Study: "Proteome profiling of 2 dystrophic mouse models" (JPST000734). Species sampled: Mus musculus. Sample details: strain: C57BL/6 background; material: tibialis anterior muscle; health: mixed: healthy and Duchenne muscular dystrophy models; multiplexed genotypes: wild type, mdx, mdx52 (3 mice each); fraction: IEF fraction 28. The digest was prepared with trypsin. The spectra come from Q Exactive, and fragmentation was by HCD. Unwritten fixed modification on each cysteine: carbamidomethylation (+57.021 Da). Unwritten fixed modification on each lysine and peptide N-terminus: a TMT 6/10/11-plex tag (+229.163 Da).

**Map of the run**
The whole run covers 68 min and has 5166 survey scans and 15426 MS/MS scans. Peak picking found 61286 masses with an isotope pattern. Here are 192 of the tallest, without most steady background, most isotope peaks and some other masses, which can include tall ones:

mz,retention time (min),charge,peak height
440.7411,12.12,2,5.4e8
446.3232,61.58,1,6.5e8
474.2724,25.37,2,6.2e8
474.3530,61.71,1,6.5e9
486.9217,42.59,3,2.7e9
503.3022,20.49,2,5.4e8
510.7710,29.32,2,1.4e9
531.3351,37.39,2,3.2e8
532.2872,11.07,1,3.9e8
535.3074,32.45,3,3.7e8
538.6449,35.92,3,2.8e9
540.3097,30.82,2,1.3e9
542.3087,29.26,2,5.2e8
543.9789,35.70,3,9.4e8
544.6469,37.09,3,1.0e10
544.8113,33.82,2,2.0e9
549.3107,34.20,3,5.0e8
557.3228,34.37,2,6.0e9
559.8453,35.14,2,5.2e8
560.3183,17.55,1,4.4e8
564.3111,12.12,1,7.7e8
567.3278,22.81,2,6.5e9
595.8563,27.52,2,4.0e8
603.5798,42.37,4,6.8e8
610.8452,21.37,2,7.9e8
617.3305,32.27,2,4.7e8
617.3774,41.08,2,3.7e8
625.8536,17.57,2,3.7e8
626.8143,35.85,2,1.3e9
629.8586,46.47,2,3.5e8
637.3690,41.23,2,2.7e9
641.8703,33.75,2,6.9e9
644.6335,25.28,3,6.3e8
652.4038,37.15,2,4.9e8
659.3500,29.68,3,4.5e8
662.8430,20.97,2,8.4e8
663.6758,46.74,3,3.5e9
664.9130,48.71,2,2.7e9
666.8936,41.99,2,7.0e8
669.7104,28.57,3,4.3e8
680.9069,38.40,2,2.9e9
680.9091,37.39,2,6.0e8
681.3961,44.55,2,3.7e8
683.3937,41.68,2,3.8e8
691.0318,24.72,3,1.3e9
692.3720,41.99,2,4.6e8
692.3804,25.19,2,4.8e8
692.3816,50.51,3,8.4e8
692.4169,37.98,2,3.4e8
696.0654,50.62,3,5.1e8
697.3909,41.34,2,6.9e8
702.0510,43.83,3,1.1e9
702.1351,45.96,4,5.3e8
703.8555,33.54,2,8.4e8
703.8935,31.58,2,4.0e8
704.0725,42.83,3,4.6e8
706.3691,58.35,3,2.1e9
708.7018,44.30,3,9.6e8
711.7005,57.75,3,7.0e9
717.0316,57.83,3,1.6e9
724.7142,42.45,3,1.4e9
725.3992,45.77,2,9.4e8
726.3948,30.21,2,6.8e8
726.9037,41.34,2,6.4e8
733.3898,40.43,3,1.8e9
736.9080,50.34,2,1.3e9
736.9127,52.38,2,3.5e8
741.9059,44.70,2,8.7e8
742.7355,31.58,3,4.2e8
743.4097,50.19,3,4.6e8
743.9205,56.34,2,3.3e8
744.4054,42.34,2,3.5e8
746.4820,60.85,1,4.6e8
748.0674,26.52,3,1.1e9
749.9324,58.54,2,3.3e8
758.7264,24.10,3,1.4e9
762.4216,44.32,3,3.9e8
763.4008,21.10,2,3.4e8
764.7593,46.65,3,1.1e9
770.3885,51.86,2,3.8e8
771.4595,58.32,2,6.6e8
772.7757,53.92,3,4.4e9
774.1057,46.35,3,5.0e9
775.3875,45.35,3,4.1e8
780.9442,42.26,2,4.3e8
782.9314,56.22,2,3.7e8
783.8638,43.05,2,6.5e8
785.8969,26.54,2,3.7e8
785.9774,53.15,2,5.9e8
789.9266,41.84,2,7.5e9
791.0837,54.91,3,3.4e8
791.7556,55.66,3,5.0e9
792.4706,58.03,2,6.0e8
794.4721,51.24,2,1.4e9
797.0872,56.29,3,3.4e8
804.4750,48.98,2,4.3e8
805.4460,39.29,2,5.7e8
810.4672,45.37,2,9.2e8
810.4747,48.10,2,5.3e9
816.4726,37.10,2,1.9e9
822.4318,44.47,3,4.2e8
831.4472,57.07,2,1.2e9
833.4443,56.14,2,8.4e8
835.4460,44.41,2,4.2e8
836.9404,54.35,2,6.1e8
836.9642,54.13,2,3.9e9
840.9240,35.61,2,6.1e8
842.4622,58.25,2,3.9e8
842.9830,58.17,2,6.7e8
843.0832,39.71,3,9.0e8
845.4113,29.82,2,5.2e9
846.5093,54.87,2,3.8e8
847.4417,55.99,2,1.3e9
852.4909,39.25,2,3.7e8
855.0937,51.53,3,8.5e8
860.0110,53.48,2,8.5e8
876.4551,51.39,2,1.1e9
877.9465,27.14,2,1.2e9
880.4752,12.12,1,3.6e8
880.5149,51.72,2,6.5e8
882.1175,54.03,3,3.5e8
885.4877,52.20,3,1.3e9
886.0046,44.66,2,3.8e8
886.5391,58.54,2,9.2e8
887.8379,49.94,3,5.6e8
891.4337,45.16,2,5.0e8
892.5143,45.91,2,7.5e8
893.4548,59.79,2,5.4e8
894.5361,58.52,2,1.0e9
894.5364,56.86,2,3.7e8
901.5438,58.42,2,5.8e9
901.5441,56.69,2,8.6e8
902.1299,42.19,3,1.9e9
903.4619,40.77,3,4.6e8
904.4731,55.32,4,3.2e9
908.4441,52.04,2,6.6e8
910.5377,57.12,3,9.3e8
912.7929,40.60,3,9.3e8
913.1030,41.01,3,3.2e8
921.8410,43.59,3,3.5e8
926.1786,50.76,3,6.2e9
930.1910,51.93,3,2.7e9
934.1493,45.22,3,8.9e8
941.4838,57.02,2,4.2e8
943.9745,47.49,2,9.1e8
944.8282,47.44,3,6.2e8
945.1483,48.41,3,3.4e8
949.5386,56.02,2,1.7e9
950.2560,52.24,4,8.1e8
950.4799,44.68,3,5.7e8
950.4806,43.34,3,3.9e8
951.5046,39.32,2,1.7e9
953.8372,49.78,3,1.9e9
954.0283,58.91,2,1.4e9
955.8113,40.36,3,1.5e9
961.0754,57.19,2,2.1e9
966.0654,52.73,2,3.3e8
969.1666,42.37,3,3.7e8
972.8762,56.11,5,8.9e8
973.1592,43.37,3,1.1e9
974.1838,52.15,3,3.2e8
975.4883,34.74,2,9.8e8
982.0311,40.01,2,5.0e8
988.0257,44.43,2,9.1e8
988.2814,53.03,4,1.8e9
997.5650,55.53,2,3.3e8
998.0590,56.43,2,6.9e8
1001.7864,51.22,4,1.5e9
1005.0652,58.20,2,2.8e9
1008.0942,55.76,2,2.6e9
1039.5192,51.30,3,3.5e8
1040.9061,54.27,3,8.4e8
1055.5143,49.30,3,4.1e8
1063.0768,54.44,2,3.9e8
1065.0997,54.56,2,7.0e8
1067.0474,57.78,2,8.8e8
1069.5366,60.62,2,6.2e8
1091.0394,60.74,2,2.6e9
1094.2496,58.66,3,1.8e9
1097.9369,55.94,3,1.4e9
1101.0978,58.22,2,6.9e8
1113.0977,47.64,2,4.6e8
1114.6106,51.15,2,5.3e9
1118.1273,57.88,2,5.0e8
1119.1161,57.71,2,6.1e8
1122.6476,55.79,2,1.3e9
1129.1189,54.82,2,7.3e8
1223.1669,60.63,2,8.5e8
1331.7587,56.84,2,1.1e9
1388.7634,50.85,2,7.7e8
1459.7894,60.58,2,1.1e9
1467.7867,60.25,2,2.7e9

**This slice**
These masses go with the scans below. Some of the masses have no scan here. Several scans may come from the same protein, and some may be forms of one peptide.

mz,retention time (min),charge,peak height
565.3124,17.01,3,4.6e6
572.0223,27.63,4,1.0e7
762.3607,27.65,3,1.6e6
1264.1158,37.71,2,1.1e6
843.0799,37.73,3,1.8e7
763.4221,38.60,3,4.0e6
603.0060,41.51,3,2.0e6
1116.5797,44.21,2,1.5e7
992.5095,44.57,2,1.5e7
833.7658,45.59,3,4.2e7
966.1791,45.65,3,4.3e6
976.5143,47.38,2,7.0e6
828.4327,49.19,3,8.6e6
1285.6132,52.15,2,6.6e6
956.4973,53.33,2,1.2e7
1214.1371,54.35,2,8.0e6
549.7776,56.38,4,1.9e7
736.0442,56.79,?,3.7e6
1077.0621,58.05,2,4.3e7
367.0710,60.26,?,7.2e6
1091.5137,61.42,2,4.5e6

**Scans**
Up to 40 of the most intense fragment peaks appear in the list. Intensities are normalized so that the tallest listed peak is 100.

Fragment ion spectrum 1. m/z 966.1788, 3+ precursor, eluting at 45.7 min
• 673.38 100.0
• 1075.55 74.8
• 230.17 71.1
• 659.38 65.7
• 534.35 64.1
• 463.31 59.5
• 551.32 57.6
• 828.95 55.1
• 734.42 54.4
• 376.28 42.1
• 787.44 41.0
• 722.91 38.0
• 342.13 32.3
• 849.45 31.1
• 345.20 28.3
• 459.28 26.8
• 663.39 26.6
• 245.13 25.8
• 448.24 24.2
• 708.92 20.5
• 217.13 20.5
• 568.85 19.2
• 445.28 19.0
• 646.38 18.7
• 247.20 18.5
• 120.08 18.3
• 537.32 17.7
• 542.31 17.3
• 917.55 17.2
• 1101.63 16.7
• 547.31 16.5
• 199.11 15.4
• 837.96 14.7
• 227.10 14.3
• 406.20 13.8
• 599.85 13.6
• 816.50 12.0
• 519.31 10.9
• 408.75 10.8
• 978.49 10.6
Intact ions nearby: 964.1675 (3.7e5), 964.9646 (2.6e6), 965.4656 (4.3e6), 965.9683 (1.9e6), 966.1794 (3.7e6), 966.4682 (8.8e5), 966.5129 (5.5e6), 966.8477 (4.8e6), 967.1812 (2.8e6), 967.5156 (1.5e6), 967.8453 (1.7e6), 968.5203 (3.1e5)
Top candidate: DKNTPSPFVETFPEDAEASK, probability 99%
Labelled peaks: 376.28 is y1, 463.31 is y2, 534.35 is y3, 663.39 is y4, 734.42 is y5, 849.45 is y6, 978.49 is y7, 1075.55 is y8, 345.20 is b1, 816.50 is b3, 408.75 is b3^2, 917.55 is b4, 459.28 is b4^2, 1101.63 is b6, 551.32 is b6^2, 599.85 is b7^2, 673.38 is b8^2, 722.91 is b9^2, 787.44 is b10^2, 837.96 is b11^2, 542.31 is b6-18^2, 828.95 is b11-18^2, 199.11 is TP internal, 217.13 is PF-28 internal, 227.10 is PE internal, 245.13 is PF internal, 342.13 is PED internal, 120.08 is immonium F, 230.17 is whole tag

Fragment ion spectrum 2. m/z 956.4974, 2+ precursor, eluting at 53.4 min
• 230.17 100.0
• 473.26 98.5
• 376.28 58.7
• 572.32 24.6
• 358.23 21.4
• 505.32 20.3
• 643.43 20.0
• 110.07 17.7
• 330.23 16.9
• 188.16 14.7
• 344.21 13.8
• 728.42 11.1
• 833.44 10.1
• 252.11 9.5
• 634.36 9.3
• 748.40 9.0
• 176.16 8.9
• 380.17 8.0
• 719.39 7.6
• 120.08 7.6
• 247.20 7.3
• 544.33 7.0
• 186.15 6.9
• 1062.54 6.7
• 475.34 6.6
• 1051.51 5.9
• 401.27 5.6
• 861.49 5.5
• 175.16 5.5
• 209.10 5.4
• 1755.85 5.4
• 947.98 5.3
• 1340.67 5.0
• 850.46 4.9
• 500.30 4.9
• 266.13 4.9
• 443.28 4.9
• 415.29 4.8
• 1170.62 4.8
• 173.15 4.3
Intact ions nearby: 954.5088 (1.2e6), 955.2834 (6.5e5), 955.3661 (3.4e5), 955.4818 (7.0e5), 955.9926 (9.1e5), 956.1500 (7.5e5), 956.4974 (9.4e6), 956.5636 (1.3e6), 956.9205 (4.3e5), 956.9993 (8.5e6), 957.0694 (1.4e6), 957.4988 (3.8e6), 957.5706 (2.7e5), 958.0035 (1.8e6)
Top candidate: QDVFNW(diox)LNEEK, probability 90%
Labelled peaks: 376.28 is y1, 505.32 is y2, 634.36 is y3, 748.40 is y4, 861.49 is y5, 1340.67 is y8, 358.23 is b1, 473.26 is b2, 572.32 is b3, 719.39 is b4, 833.44 is b5, 1051.51 is b6, 1062.54 is y6-17, 330.23 is a1, 544.33 is a3, 947.98 is p-17^2, 120.08 is immonium F, 230.17 is whole tag

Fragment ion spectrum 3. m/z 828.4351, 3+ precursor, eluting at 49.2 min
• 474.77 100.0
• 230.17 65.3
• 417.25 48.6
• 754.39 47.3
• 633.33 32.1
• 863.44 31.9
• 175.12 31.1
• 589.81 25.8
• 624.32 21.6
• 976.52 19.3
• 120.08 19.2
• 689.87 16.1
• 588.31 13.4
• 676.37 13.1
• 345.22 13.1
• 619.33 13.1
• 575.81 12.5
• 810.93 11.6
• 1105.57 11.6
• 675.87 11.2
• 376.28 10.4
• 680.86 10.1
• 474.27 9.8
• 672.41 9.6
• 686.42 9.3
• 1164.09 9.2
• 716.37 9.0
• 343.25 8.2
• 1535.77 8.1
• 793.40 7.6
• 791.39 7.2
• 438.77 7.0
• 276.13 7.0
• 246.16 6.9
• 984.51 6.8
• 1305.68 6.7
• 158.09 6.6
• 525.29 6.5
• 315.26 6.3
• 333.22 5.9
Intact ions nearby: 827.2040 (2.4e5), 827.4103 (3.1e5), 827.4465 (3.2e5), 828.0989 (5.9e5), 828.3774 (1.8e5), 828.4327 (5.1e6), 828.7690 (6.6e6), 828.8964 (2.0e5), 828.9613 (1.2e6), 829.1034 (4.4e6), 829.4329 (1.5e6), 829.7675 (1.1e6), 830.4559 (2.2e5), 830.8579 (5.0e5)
Top candidate: MKDDTESLEIFQNEVAR, probability 99%
Labelled peaks: 175.12 is y1, 246.16 is y2, 345.22 is y3, 474.27 is y4, 588.31 is y5, 716.37 is y6, 863.44 is y7, 976.52 is y8, 1105.57 is y9, 1305.68 is y11, 1535.77 is y13, 417.25 is b3^2, 474.77 is b4^2, 525.29 is b5^2, 589.81 is b6^2, 633.33 is b7^2, 689.87 is b8^2, 754.39 is b9^2, 810.93 is b10^2, 158.09 is y1-17, 624.32 is b7-18^2, 680.86 is b8-18^2, 333.22 is a1, 276.13 is FQ internal, 120.08 is immonium F, 230.17 is whole tag

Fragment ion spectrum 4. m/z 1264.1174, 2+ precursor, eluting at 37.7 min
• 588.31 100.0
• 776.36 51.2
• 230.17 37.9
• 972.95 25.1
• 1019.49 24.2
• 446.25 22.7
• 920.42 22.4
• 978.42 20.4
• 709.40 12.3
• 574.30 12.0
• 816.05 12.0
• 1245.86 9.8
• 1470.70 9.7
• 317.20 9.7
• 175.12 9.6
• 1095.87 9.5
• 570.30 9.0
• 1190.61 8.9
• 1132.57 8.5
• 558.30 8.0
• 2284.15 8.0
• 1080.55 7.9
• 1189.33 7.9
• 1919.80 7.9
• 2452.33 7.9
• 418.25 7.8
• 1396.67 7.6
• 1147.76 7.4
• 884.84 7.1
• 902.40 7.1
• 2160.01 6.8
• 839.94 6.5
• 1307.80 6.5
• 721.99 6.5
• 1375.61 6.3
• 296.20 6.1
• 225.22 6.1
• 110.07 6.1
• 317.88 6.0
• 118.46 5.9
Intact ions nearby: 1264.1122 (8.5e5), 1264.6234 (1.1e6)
Top candidate: SEQSN(deam)GSVLHEAAAAAADSPAGTR, probability 90%
Labelled peaks: 175.12 is y1, 588.31 is y6, 317.20 is b1, 446.25 is b2, 574.30 is b3, 776.36 is b5, 920.42 is b7, 1019.49 is b8, 1132.57 is b9, 570.30 is y6-18, 902.40 is b7-18, 418.25 is a2, 110.07 is immonium H, 230.17 is whole tag

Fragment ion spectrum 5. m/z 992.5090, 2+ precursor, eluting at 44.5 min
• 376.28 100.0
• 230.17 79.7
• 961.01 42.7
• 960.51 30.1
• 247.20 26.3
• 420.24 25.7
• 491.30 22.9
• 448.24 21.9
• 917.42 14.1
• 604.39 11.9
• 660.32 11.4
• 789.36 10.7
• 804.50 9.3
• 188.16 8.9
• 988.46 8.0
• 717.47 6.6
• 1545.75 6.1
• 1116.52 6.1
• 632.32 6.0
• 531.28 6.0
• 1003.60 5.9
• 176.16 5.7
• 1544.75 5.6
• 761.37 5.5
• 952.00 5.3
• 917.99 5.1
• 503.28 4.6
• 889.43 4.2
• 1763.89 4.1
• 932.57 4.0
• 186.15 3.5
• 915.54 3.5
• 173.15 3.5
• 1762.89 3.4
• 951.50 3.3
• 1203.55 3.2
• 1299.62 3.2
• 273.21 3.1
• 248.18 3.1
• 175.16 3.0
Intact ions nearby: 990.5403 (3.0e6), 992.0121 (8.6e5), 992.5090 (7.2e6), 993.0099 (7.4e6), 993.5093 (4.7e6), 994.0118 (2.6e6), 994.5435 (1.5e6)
Top candidate: W(diox)M(ox)EEQAQSLIDK, probability 90%
Labelled peaks: 376.28 is y1, 491.30 is y2, 604.39 is y3, 717.47 is y4, 804.50 is y5, 932.57 is y6, 1003.60 is y7, 448.24 is b1, 915.54 is y6-17, 531.28 is b2-64, 660.32 is b3-64, 789.36 is b4-64, 917.42 is b5-64, 988.46 is b6-64, 1116.52 is b7-64, 1203.55 is b8-64, 1544.75 is b11-64, 420.24 is a1, 960.51 is p-64^2, 230.17 is whole tag, 961.01 is p-64^2 isotope, 1545.75 is b11-64 isotope

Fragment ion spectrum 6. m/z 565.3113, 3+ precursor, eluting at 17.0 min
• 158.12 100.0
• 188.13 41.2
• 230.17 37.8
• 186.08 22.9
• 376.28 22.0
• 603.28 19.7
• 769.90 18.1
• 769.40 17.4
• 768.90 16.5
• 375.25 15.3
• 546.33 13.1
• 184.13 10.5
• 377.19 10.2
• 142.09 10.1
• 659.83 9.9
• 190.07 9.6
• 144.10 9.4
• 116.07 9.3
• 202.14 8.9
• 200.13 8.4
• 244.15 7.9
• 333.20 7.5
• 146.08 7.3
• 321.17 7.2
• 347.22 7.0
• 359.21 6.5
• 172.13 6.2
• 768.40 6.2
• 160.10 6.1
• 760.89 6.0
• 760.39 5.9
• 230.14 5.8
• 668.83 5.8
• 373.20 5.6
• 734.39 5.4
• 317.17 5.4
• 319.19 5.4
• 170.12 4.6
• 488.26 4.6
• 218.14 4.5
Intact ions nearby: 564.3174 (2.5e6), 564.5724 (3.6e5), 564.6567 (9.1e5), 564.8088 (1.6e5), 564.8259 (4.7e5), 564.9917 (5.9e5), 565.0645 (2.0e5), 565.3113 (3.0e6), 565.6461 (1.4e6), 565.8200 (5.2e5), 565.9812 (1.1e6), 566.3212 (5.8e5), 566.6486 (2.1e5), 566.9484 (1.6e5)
Top candidate: EEN(deam)KGGEDK, probability 99%
Labelled peaks: 376.28 is y1, 734.39 is y5, 546.33 is y6^2, 359.21 is b1, 488.26 is b2, 603.28 is b3, 659.83 is b8^2, 230.17 is whole tag

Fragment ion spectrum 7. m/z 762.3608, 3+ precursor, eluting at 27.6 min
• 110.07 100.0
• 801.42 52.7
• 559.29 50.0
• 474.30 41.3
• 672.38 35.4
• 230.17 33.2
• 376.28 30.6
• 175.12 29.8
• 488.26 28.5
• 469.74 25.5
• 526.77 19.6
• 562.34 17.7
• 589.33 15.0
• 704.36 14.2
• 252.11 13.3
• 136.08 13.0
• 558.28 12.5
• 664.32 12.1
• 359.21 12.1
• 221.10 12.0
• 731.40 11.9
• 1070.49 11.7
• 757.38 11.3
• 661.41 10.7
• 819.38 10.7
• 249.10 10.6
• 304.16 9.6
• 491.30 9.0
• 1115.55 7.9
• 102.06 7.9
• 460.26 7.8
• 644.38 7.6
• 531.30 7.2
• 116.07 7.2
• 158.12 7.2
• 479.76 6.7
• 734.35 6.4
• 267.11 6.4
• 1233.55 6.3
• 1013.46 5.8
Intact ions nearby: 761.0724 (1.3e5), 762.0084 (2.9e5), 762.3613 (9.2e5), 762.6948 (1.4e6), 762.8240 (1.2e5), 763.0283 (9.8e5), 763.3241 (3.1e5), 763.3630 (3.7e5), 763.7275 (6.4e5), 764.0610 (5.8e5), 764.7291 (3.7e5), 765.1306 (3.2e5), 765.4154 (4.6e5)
Top candidate: EEAIEHNYGGHDDDLSVR, probability 99%
Labelled peaks: 175.12 is y1, 474.30 is y4, 589.33 is y5, 704.36 is y6, 819.38 is y7, 1013.46 is y9, 1070.49 is y10, 1233.55 is y11, 359.21 is b1, 488.26 is b2, 559.29 is b3, 672.38 is b4, 801.42 is b5, 469.74 is b6^2, 526.77 is b7^2, 460.26 is a2, 531.30 is a3, 644.38 is a4, 249.10 is EH-18 internal, 252.11 is HN internal, 267.11 is EH internal, 102.06 is immonium E, 110.07 is immonium H, 136.08 is immonium Y, 230.17 is whole tag

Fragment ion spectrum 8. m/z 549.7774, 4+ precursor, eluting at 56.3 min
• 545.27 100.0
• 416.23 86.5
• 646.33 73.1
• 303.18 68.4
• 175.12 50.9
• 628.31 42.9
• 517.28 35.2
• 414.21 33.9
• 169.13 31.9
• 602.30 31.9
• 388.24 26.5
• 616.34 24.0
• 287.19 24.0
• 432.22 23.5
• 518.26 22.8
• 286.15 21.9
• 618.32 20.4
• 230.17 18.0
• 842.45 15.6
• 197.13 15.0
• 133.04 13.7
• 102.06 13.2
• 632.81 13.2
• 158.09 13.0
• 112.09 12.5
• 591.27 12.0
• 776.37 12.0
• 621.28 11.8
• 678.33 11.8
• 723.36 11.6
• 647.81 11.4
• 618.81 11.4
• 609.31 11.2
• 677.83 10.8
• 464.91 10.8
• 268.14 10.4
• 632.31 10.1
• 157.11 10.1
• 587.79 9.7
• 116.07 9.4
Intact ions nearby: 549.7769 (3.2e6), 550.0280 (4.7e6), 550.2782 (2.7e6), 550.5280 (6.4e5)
Top candidate: unidentified

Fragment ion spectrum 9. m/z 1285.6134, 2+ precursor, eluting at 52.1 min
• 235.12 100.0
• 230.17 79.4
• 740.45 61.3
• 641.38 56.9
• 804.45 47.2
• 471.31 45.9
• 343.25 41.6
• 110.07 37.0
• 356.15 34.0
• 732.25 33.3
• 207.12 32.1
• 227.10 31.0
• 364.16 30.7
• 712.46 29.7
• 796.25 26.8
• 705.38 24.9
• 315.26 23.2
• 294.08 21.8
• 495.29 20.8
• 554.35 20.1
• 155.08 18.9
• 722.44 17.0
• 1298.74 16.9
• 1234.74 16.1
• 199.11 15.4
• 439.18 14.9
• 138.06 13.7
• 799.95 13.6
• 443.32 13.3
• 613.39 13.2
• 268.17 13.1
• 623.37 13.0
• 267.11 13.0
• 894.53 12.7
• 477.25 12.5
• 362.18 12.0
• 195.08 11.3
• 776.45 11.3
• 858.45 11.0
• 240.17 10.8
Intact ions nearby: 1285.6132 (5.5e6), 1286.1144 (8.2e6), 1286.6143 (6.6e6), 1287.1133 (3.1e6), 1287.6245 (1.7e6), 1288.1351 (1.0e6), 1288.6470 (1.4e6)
Top candidate: LQM(ox)SVPGILNPHEIPEEM(ox)CD, probability 90%
Labelled peaks: 294.08 is y2, 796.25 is y6, 343.25 is b1, 471.31 is b2, 705.38 is b4, 804.45 is b5, 1298.74 is b10, 732.25 is y6-64, 554.35 is b3-64, 641.38 is b4-64, 740.45 is b5-64, 894.53 is b7-64, 1234.74 is b10-64, 315.26 is a1, 443.32 is a2, 776.45 is a5, 268.17 is PGI internal, 356.15 is PEE internal, 364.16 is PHE internal, 477.25 is PHEI internal, 495.29 is PGILN internal, 110.07 is immonium H, 230.17 is whole tag

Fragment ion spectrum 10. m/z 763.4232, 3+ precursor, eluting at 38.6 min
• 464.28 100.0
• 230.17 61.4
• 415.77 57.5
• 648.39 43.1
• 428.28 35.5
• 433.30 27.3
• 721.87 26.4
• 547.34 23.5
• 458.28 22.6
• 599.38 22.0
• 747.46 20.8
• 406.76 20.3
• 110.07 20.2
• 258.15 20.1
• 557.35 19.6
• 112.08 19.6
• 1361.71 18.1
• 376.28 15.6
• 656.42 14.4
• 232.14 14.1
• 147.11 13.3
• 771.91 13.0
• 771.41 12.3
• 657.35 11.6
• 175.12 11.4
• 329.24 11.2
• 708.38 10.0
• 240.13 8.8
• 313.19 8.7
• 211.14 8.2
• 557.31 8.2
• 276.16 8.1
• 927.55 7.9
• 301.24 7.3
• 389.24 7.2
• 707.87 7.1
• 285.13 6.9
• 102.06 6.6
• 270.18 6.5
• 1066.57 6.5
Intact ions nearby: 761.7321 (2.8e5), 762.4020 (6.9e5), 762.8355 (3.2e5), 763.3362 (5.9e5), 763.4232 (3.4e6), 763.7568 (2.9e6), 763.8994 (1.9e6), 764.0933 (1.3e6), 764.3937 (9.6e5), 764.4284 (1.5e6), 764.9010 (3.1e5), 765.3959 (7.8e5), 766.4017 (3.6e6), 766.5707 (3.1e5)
Top candidate: VEVVRDGEAEEVVTNGK, probability 99%
Labelled peaks: 376.28 is y1, 433.30 is y2, 547.34 is y3, 648.39 is y4, 747.46 is y5, 1361.71 is y11, 329.24 is b1, 458.28 is b2, 557.35 is b3, 656.42 is b4, 406.76 is b5^2, 927.55 is b6, 464.28 is b6^2, 557.31 is b8^2, 657.35 is b10^2, 721.87 is b11^2, 771.41 is b12^2, 301.24 is a1, 102.06 is immonium E, 230.17 is whole tag, 771.91 is b12^2 isotope

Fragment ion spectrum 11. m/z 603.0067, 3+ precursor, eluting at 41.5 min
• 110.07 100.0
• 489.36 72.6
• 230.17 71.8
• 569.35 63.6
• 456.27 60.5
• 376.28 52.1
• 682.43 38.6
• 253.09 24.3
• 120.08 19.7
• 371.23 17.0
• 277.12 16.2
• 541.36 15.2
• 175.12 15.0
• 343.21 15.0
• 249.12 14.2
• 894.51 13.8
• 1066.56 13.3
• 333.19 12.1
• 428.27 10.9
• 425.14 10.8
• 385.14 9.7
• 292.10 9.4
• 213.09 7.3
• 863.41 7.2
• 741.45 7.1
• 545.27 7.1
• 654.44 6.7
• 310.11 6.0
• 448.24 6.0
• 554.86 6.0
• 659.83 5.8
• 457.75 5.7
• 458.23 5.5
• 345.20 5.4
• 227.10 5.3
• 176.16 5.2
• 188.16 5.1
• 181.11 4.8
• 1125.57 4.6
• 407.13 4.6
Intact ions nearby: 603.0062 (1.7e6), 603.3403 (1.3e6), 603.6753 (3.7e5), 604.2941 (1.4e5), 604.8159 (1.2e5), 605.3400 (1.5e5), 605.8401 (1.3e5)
Top candidate: PEILPDGDHDLK, probability 99%
Labelled peaks: 376.28 is y1, 489.36 is y2, 741.45 is y4, 371.23 is y4^2, 1125.57 is y8, 456.27 is b2, 569.35 is b3, 682.43 is b4, 894.51 is b6, 1066.56 is b8, 659.83 is b10^2, 448.24 is y6-18^2, 428.27 is a2, 541.36 is a3, 654.44 is a4, 213.09 is PD internal, 253.09 is DH internal, 310.11 is GDH internal, 385.14 is PDGD internal, 425.14 is DGDH internal, 110.07 is immonium H, 230.17 is whole tag

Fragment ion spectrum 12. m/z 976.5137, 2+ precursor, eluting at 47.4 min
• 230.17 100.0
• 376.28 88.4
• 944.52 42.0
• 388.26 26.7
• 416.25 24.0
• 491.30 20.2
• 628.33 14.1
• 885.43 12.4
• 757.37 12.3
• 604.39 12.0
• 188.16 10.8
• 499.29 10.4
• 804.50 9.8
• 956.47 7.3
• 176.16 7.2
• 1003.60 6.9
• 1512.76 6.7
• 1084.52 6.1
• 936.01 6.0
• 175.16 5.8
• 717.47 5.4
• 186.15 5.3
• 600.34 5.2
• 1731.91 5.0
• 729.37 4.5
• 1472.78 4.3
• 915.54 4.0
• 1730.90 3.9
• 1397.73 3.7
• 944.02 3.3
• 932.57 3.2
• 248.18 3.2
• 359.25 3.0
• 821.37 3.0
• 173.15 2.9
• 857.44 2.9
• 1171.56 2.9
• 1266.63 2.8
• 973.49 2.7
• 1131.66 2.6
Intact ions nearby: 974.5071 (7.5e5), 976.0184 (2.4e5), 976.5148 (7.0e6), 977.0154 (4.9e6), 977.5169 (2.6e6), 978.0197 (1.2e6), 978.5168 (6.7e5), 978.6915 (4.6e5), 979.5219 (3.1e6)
Compared with scan 5, the neutral mass is about 31.99 Da lighter. Recurring here: that scan's y1, y2, y3, y4, y5, y6 and y7. Shifted by that mass: that scan's b1 to 416.25.
Top candidate: WM(ox)EEQAQSLIDK, probability 99%
Labelled peaks: 376.28 is y1, 491.30 is y2, 604.39 is y3, 717.47 is y4, 804.50 is y5, 932.57 is y6, 1003.60 is y7, 1131.66 is y8, 416.25 is b1, 821.37 is b4, 359.25 is y1-17, 915.54 is y6-17, 1472.78 is y11-64, 499.29 is b2-64, 628.33 is b3-64, 757.37 is b4-64, 885.43 is b5-64, 956.47 is b6-64, 1084.52 is b7-64, 1171.56 is b8-64, 1397.73 is b10-64, 1512.76 is b11-64, 388.26 is a1, 944.52 is p-64^2, 230.17 is whole tag

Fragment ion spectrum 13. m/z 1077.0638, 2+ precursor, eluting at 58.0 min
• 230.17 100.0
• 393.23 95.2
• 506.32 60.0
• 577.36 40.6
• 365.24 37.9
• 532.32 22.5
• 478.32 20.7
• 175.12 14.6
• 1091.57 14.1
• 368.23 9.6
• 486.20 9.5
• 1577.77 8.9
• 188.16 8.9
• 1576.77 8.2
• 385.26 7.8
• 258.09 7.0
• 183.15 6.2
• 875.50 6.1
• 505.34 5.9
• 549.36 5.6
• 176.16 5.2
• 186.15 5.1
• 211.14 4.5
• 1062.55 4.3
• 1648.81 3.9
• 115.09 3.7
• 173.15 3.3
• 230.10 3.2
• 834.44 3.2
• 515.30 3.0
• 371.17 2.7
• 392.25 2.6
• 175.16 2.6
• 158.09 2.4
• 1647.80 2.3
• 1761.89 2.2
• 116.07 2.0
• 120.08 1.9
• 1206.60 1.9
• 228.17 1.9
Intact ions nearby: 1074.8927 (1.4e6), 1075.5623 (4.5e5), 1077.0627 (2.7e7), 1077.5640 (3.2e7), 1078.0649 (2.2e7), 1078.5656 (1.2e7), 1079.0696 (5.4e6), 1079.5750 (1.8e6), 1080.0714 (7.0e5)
Top candidate: YIAPCLDSELTEFPLR, probability 99%
Labelled peaks: 175.12 is y1, 385.26 is y3, 532.32 is y4, 875.50 is y7, 1091.57 is y9, 1206.60 is y10, 1576.77 is y13, 1647.80 is y14, 393.23 is b1, 506.32 is b2, 577.36 is b3, 834.44 is b5, 1062.55 is b7, 158.09 is y1-17, 368.23 is y3-17, 515.30 is y4-17, 365.24 is a1, 478.32 is a2, 549.36 is a3, 183.15 is PL-28 internal, 211.14 is PL internal, 230.10 is PC-28 internal, 258.09 is PC internal, 371.17 is PCL internal, 486.20 is PCLD internal, 120.08 is immonium F, 230.17 is whole tag, 1577.77 is y13 isotope, 1648.81 is y14 isotope

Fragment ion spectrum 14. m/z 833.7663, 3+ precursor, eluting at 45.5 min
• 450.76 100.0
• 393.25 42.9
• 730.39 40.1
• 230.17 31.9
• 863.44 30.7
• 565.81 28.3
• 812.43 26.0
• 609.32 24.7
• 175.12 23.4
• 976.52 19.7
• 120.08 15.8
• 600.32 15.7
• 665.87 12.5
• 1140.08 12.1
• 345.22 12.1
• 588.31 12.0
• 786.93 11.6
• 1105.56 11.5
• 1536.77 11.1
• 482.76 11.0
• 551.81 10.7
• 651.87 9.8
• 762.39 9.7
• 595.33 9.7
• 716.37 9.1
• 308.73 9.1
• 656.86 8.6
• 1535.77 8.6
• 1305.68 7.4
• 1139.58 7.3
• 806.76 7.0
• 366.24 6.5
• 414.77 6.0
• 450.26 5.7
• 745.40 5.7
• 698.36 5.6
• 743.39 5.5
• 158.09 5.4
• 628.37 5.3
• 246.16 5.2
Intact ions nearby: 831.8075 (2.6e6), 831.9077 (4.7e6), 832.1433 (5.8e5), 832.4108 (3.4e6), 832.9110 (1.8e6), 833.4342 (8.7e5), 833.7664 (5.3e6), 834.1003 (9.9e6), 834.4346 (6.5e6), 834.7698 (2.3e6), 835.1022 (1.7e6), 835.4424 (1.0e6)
Relative to scan 3, the neutral mass is about 15.99 Da heavier. Shared peaks include that scan's y3, y5, y6, y7, y8, y9, y11 and y13. Shifted by that mass, divided by the ion's charge: that scan's b4^2 to 482.76, b9^2 to 762.39.
Top candidate: M(ox)KDDTESLEIFQNEVAR, probability 99%
Labelled peaks: 175.12 is y1, 246.16 is y2, 345.22 is y3, 588.31 is y5, 716.37 is y6, 863.44 is y7, 976.52 is y8, 1105.56 is y9, 1305.68 is y11, 1535.77 is y13, 482.76 is b4^2, 762.39 is b9^2, 158.09 is y1-17, 698.36 is y6-18, 812.43 is p-64^3, 120.08 is immonium F, 230.17 is whole tag, 1536.77 is y13 isotope

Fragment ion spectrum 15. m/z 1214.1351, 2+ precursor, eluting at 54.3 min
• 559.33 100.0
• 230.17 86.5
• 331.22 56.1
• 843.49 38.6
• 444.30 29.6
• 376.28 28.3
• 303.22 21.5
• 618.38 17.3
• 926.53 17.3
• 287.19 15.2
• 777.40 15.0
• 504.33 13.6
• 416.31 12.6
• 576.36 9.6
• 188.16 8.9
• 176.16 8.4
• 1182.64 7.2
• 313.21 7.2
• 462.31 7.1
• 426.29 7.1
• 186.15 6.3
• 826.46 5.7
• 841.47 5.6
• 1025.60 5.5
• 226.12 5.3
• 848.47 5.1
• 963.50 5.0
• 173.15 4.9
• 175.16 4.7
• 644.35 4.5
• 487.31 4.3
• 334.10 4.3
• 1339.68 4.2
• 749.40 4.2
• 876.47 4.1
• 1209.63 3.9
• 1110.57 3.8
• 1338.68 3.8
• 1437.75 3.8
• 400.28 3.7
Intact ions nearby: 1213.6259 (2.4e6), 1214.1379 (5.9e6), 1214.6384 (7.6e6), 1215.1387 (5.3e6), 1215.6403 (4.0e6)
Top candidate: TIDW(diox)VSFVEVM(ox)PQNQK, probability 90%
Labelled peaks: 376.28 is y1, 504.33 is y2, 618.38 is y3, 843.49 is y5, 331.22 is b1, 444.30 is b2, 559.33 is b3, 777.40 is b4, 876.47 is b5, 963.50 is b6, 1110.57 is b7, 1209.63 is b8, 1338.68 is b9, 1437.75 is b10, 487.31 is y2-17, 826.46 is y5-17, 926.53 is y6-64, 1025.60 is y7-64, 426.29 is b2-18, 303.22 is a1, 416.31 is a2, 749.40 is a4, 848.47 is a5, 226.12 is PQ internal, 334.10 is DW(diox) internal, 230.17 is whole tag, 1339.68 is b9 isotope

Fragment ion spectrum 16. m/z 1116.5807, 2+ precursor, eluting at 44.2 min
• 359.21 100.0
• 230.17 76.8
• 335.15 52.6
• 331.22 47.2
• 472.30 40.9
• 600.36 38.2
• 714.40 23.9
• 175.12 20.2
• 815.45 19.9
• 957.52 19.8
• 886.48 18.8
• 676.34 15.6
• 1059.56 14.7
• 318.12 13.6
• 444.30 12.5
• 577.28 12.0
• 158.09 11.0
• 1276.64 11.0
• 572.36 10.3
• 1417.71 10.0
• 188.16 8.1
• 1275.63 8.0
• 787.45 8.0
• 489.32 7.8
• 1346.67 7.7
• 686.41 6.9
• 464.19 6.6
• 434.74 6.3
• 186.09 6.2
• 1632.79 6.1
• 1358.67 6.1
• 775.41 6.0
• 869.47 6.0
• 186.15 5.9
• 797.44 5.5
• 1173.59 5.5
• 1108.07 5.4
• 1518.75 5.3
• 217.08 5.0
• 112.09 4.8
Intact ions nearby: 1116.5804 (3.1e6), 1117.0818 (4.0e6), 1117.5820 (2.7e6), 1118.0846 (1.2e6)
Top candidate: ELQNTAASEGQVVVLECR, probability 99%
Labelled peaks: 175.12 is y1, 335.15 is y2, 464.19 is y3, 577.28 is y4, 676.34 is y5, 775.41 is y6, 1059.56 is y9, 1275.63 is y11, 1346.67 is y12, 1417.71 is y13, 1518.75 is y14, 1632.79 is y15, 359.21 is b1, 472.30 is b2, 600.36 is b3, 714.40 is b4, 815.45 is b5, 886.48 is b6, 957.52 is b7, 1173.59 is b9, 1358.67 is b11, 158.09 is y1-17, 318.12 is y2-17, 797.44 is b5-18, 331.22 is a1, 444.30 is a2, 572.36 is a3, 686.41 is a4, 787.45 is a5, 1108.07 is p-17^2, 186.09 is GQ internal, 217.08 is SE internal, 112.09 is immonium R-17, 230.17 is whole tag, 1276.64 is y11 isotope

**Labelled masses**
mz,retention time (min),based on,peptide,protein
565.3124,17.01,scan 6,EEN(deam)KGGEDK,Ywhae
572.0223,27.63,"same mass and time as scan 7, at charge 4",EEAIEHNYGGHDDDLSVR,Usp7
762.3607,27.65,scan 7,EEAIEHNYGGHDDDLSVR,Usp7
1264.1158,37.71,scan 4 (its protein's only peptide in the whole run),SEQSN(deam)GSVLHEAAAAAADSPAGTR,Jph1 (rests on one peptide)
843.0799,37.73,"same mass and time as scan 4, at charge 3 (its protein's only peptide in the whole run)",SEQSN(deam)GSVLHEAAAAAADSPAGTR,Jph1 (rests on one peptide)
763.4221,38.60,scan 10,VEVVRDGEAEEVVTNGK,Padi2
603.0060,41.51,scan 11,PEILPDGDHDLK,Aldoa (or a close relative)
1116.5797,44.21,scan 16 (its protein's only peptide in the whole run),ELQNTAASEGQVVVLECR,Palld (rests on one peptide)
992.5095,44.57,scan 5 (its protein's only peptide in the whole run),W(diox)M(ox)EEQAQSLIDK,Snrpc (rests on one peptide)
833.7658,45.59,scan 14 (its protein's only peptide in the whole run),M(ox)KDDTESLEIFQNEVAR,Erp44 (rests on one peptide)
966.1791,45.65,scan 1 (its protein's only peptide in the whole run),DKNTPSPFVETFPEDAEASK,Gclc (rests on one peptide)
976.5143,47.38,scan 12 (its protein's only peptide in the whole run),WM(ox)EEQAQSLIDK,Snrpc (rests on one peptide)
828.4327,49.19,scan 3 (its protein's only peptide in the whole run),MKDDTESLEIFQNEVAR,Erp44 (rests on one peptide)
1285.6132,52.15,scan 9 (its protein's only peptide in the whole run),LQM(ox)SVPGILNPHEIPEEM(ox)CD,Xpo1 (rests on one peptide)
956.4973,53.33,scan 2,QDVFNW(diox)LNEEK,Ppp6r1
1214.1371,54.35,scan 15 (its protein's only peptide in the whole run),TIDW(diox)VSFVEVM(ox)PQNQK,Atp5pd (rests on one peptide)
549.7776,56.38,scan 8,unknown,-
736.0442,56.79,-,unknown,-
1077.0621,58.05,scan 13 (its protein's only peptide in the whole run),YIAPCLDSELTEFPLR,Sparc (rests on one peptide)
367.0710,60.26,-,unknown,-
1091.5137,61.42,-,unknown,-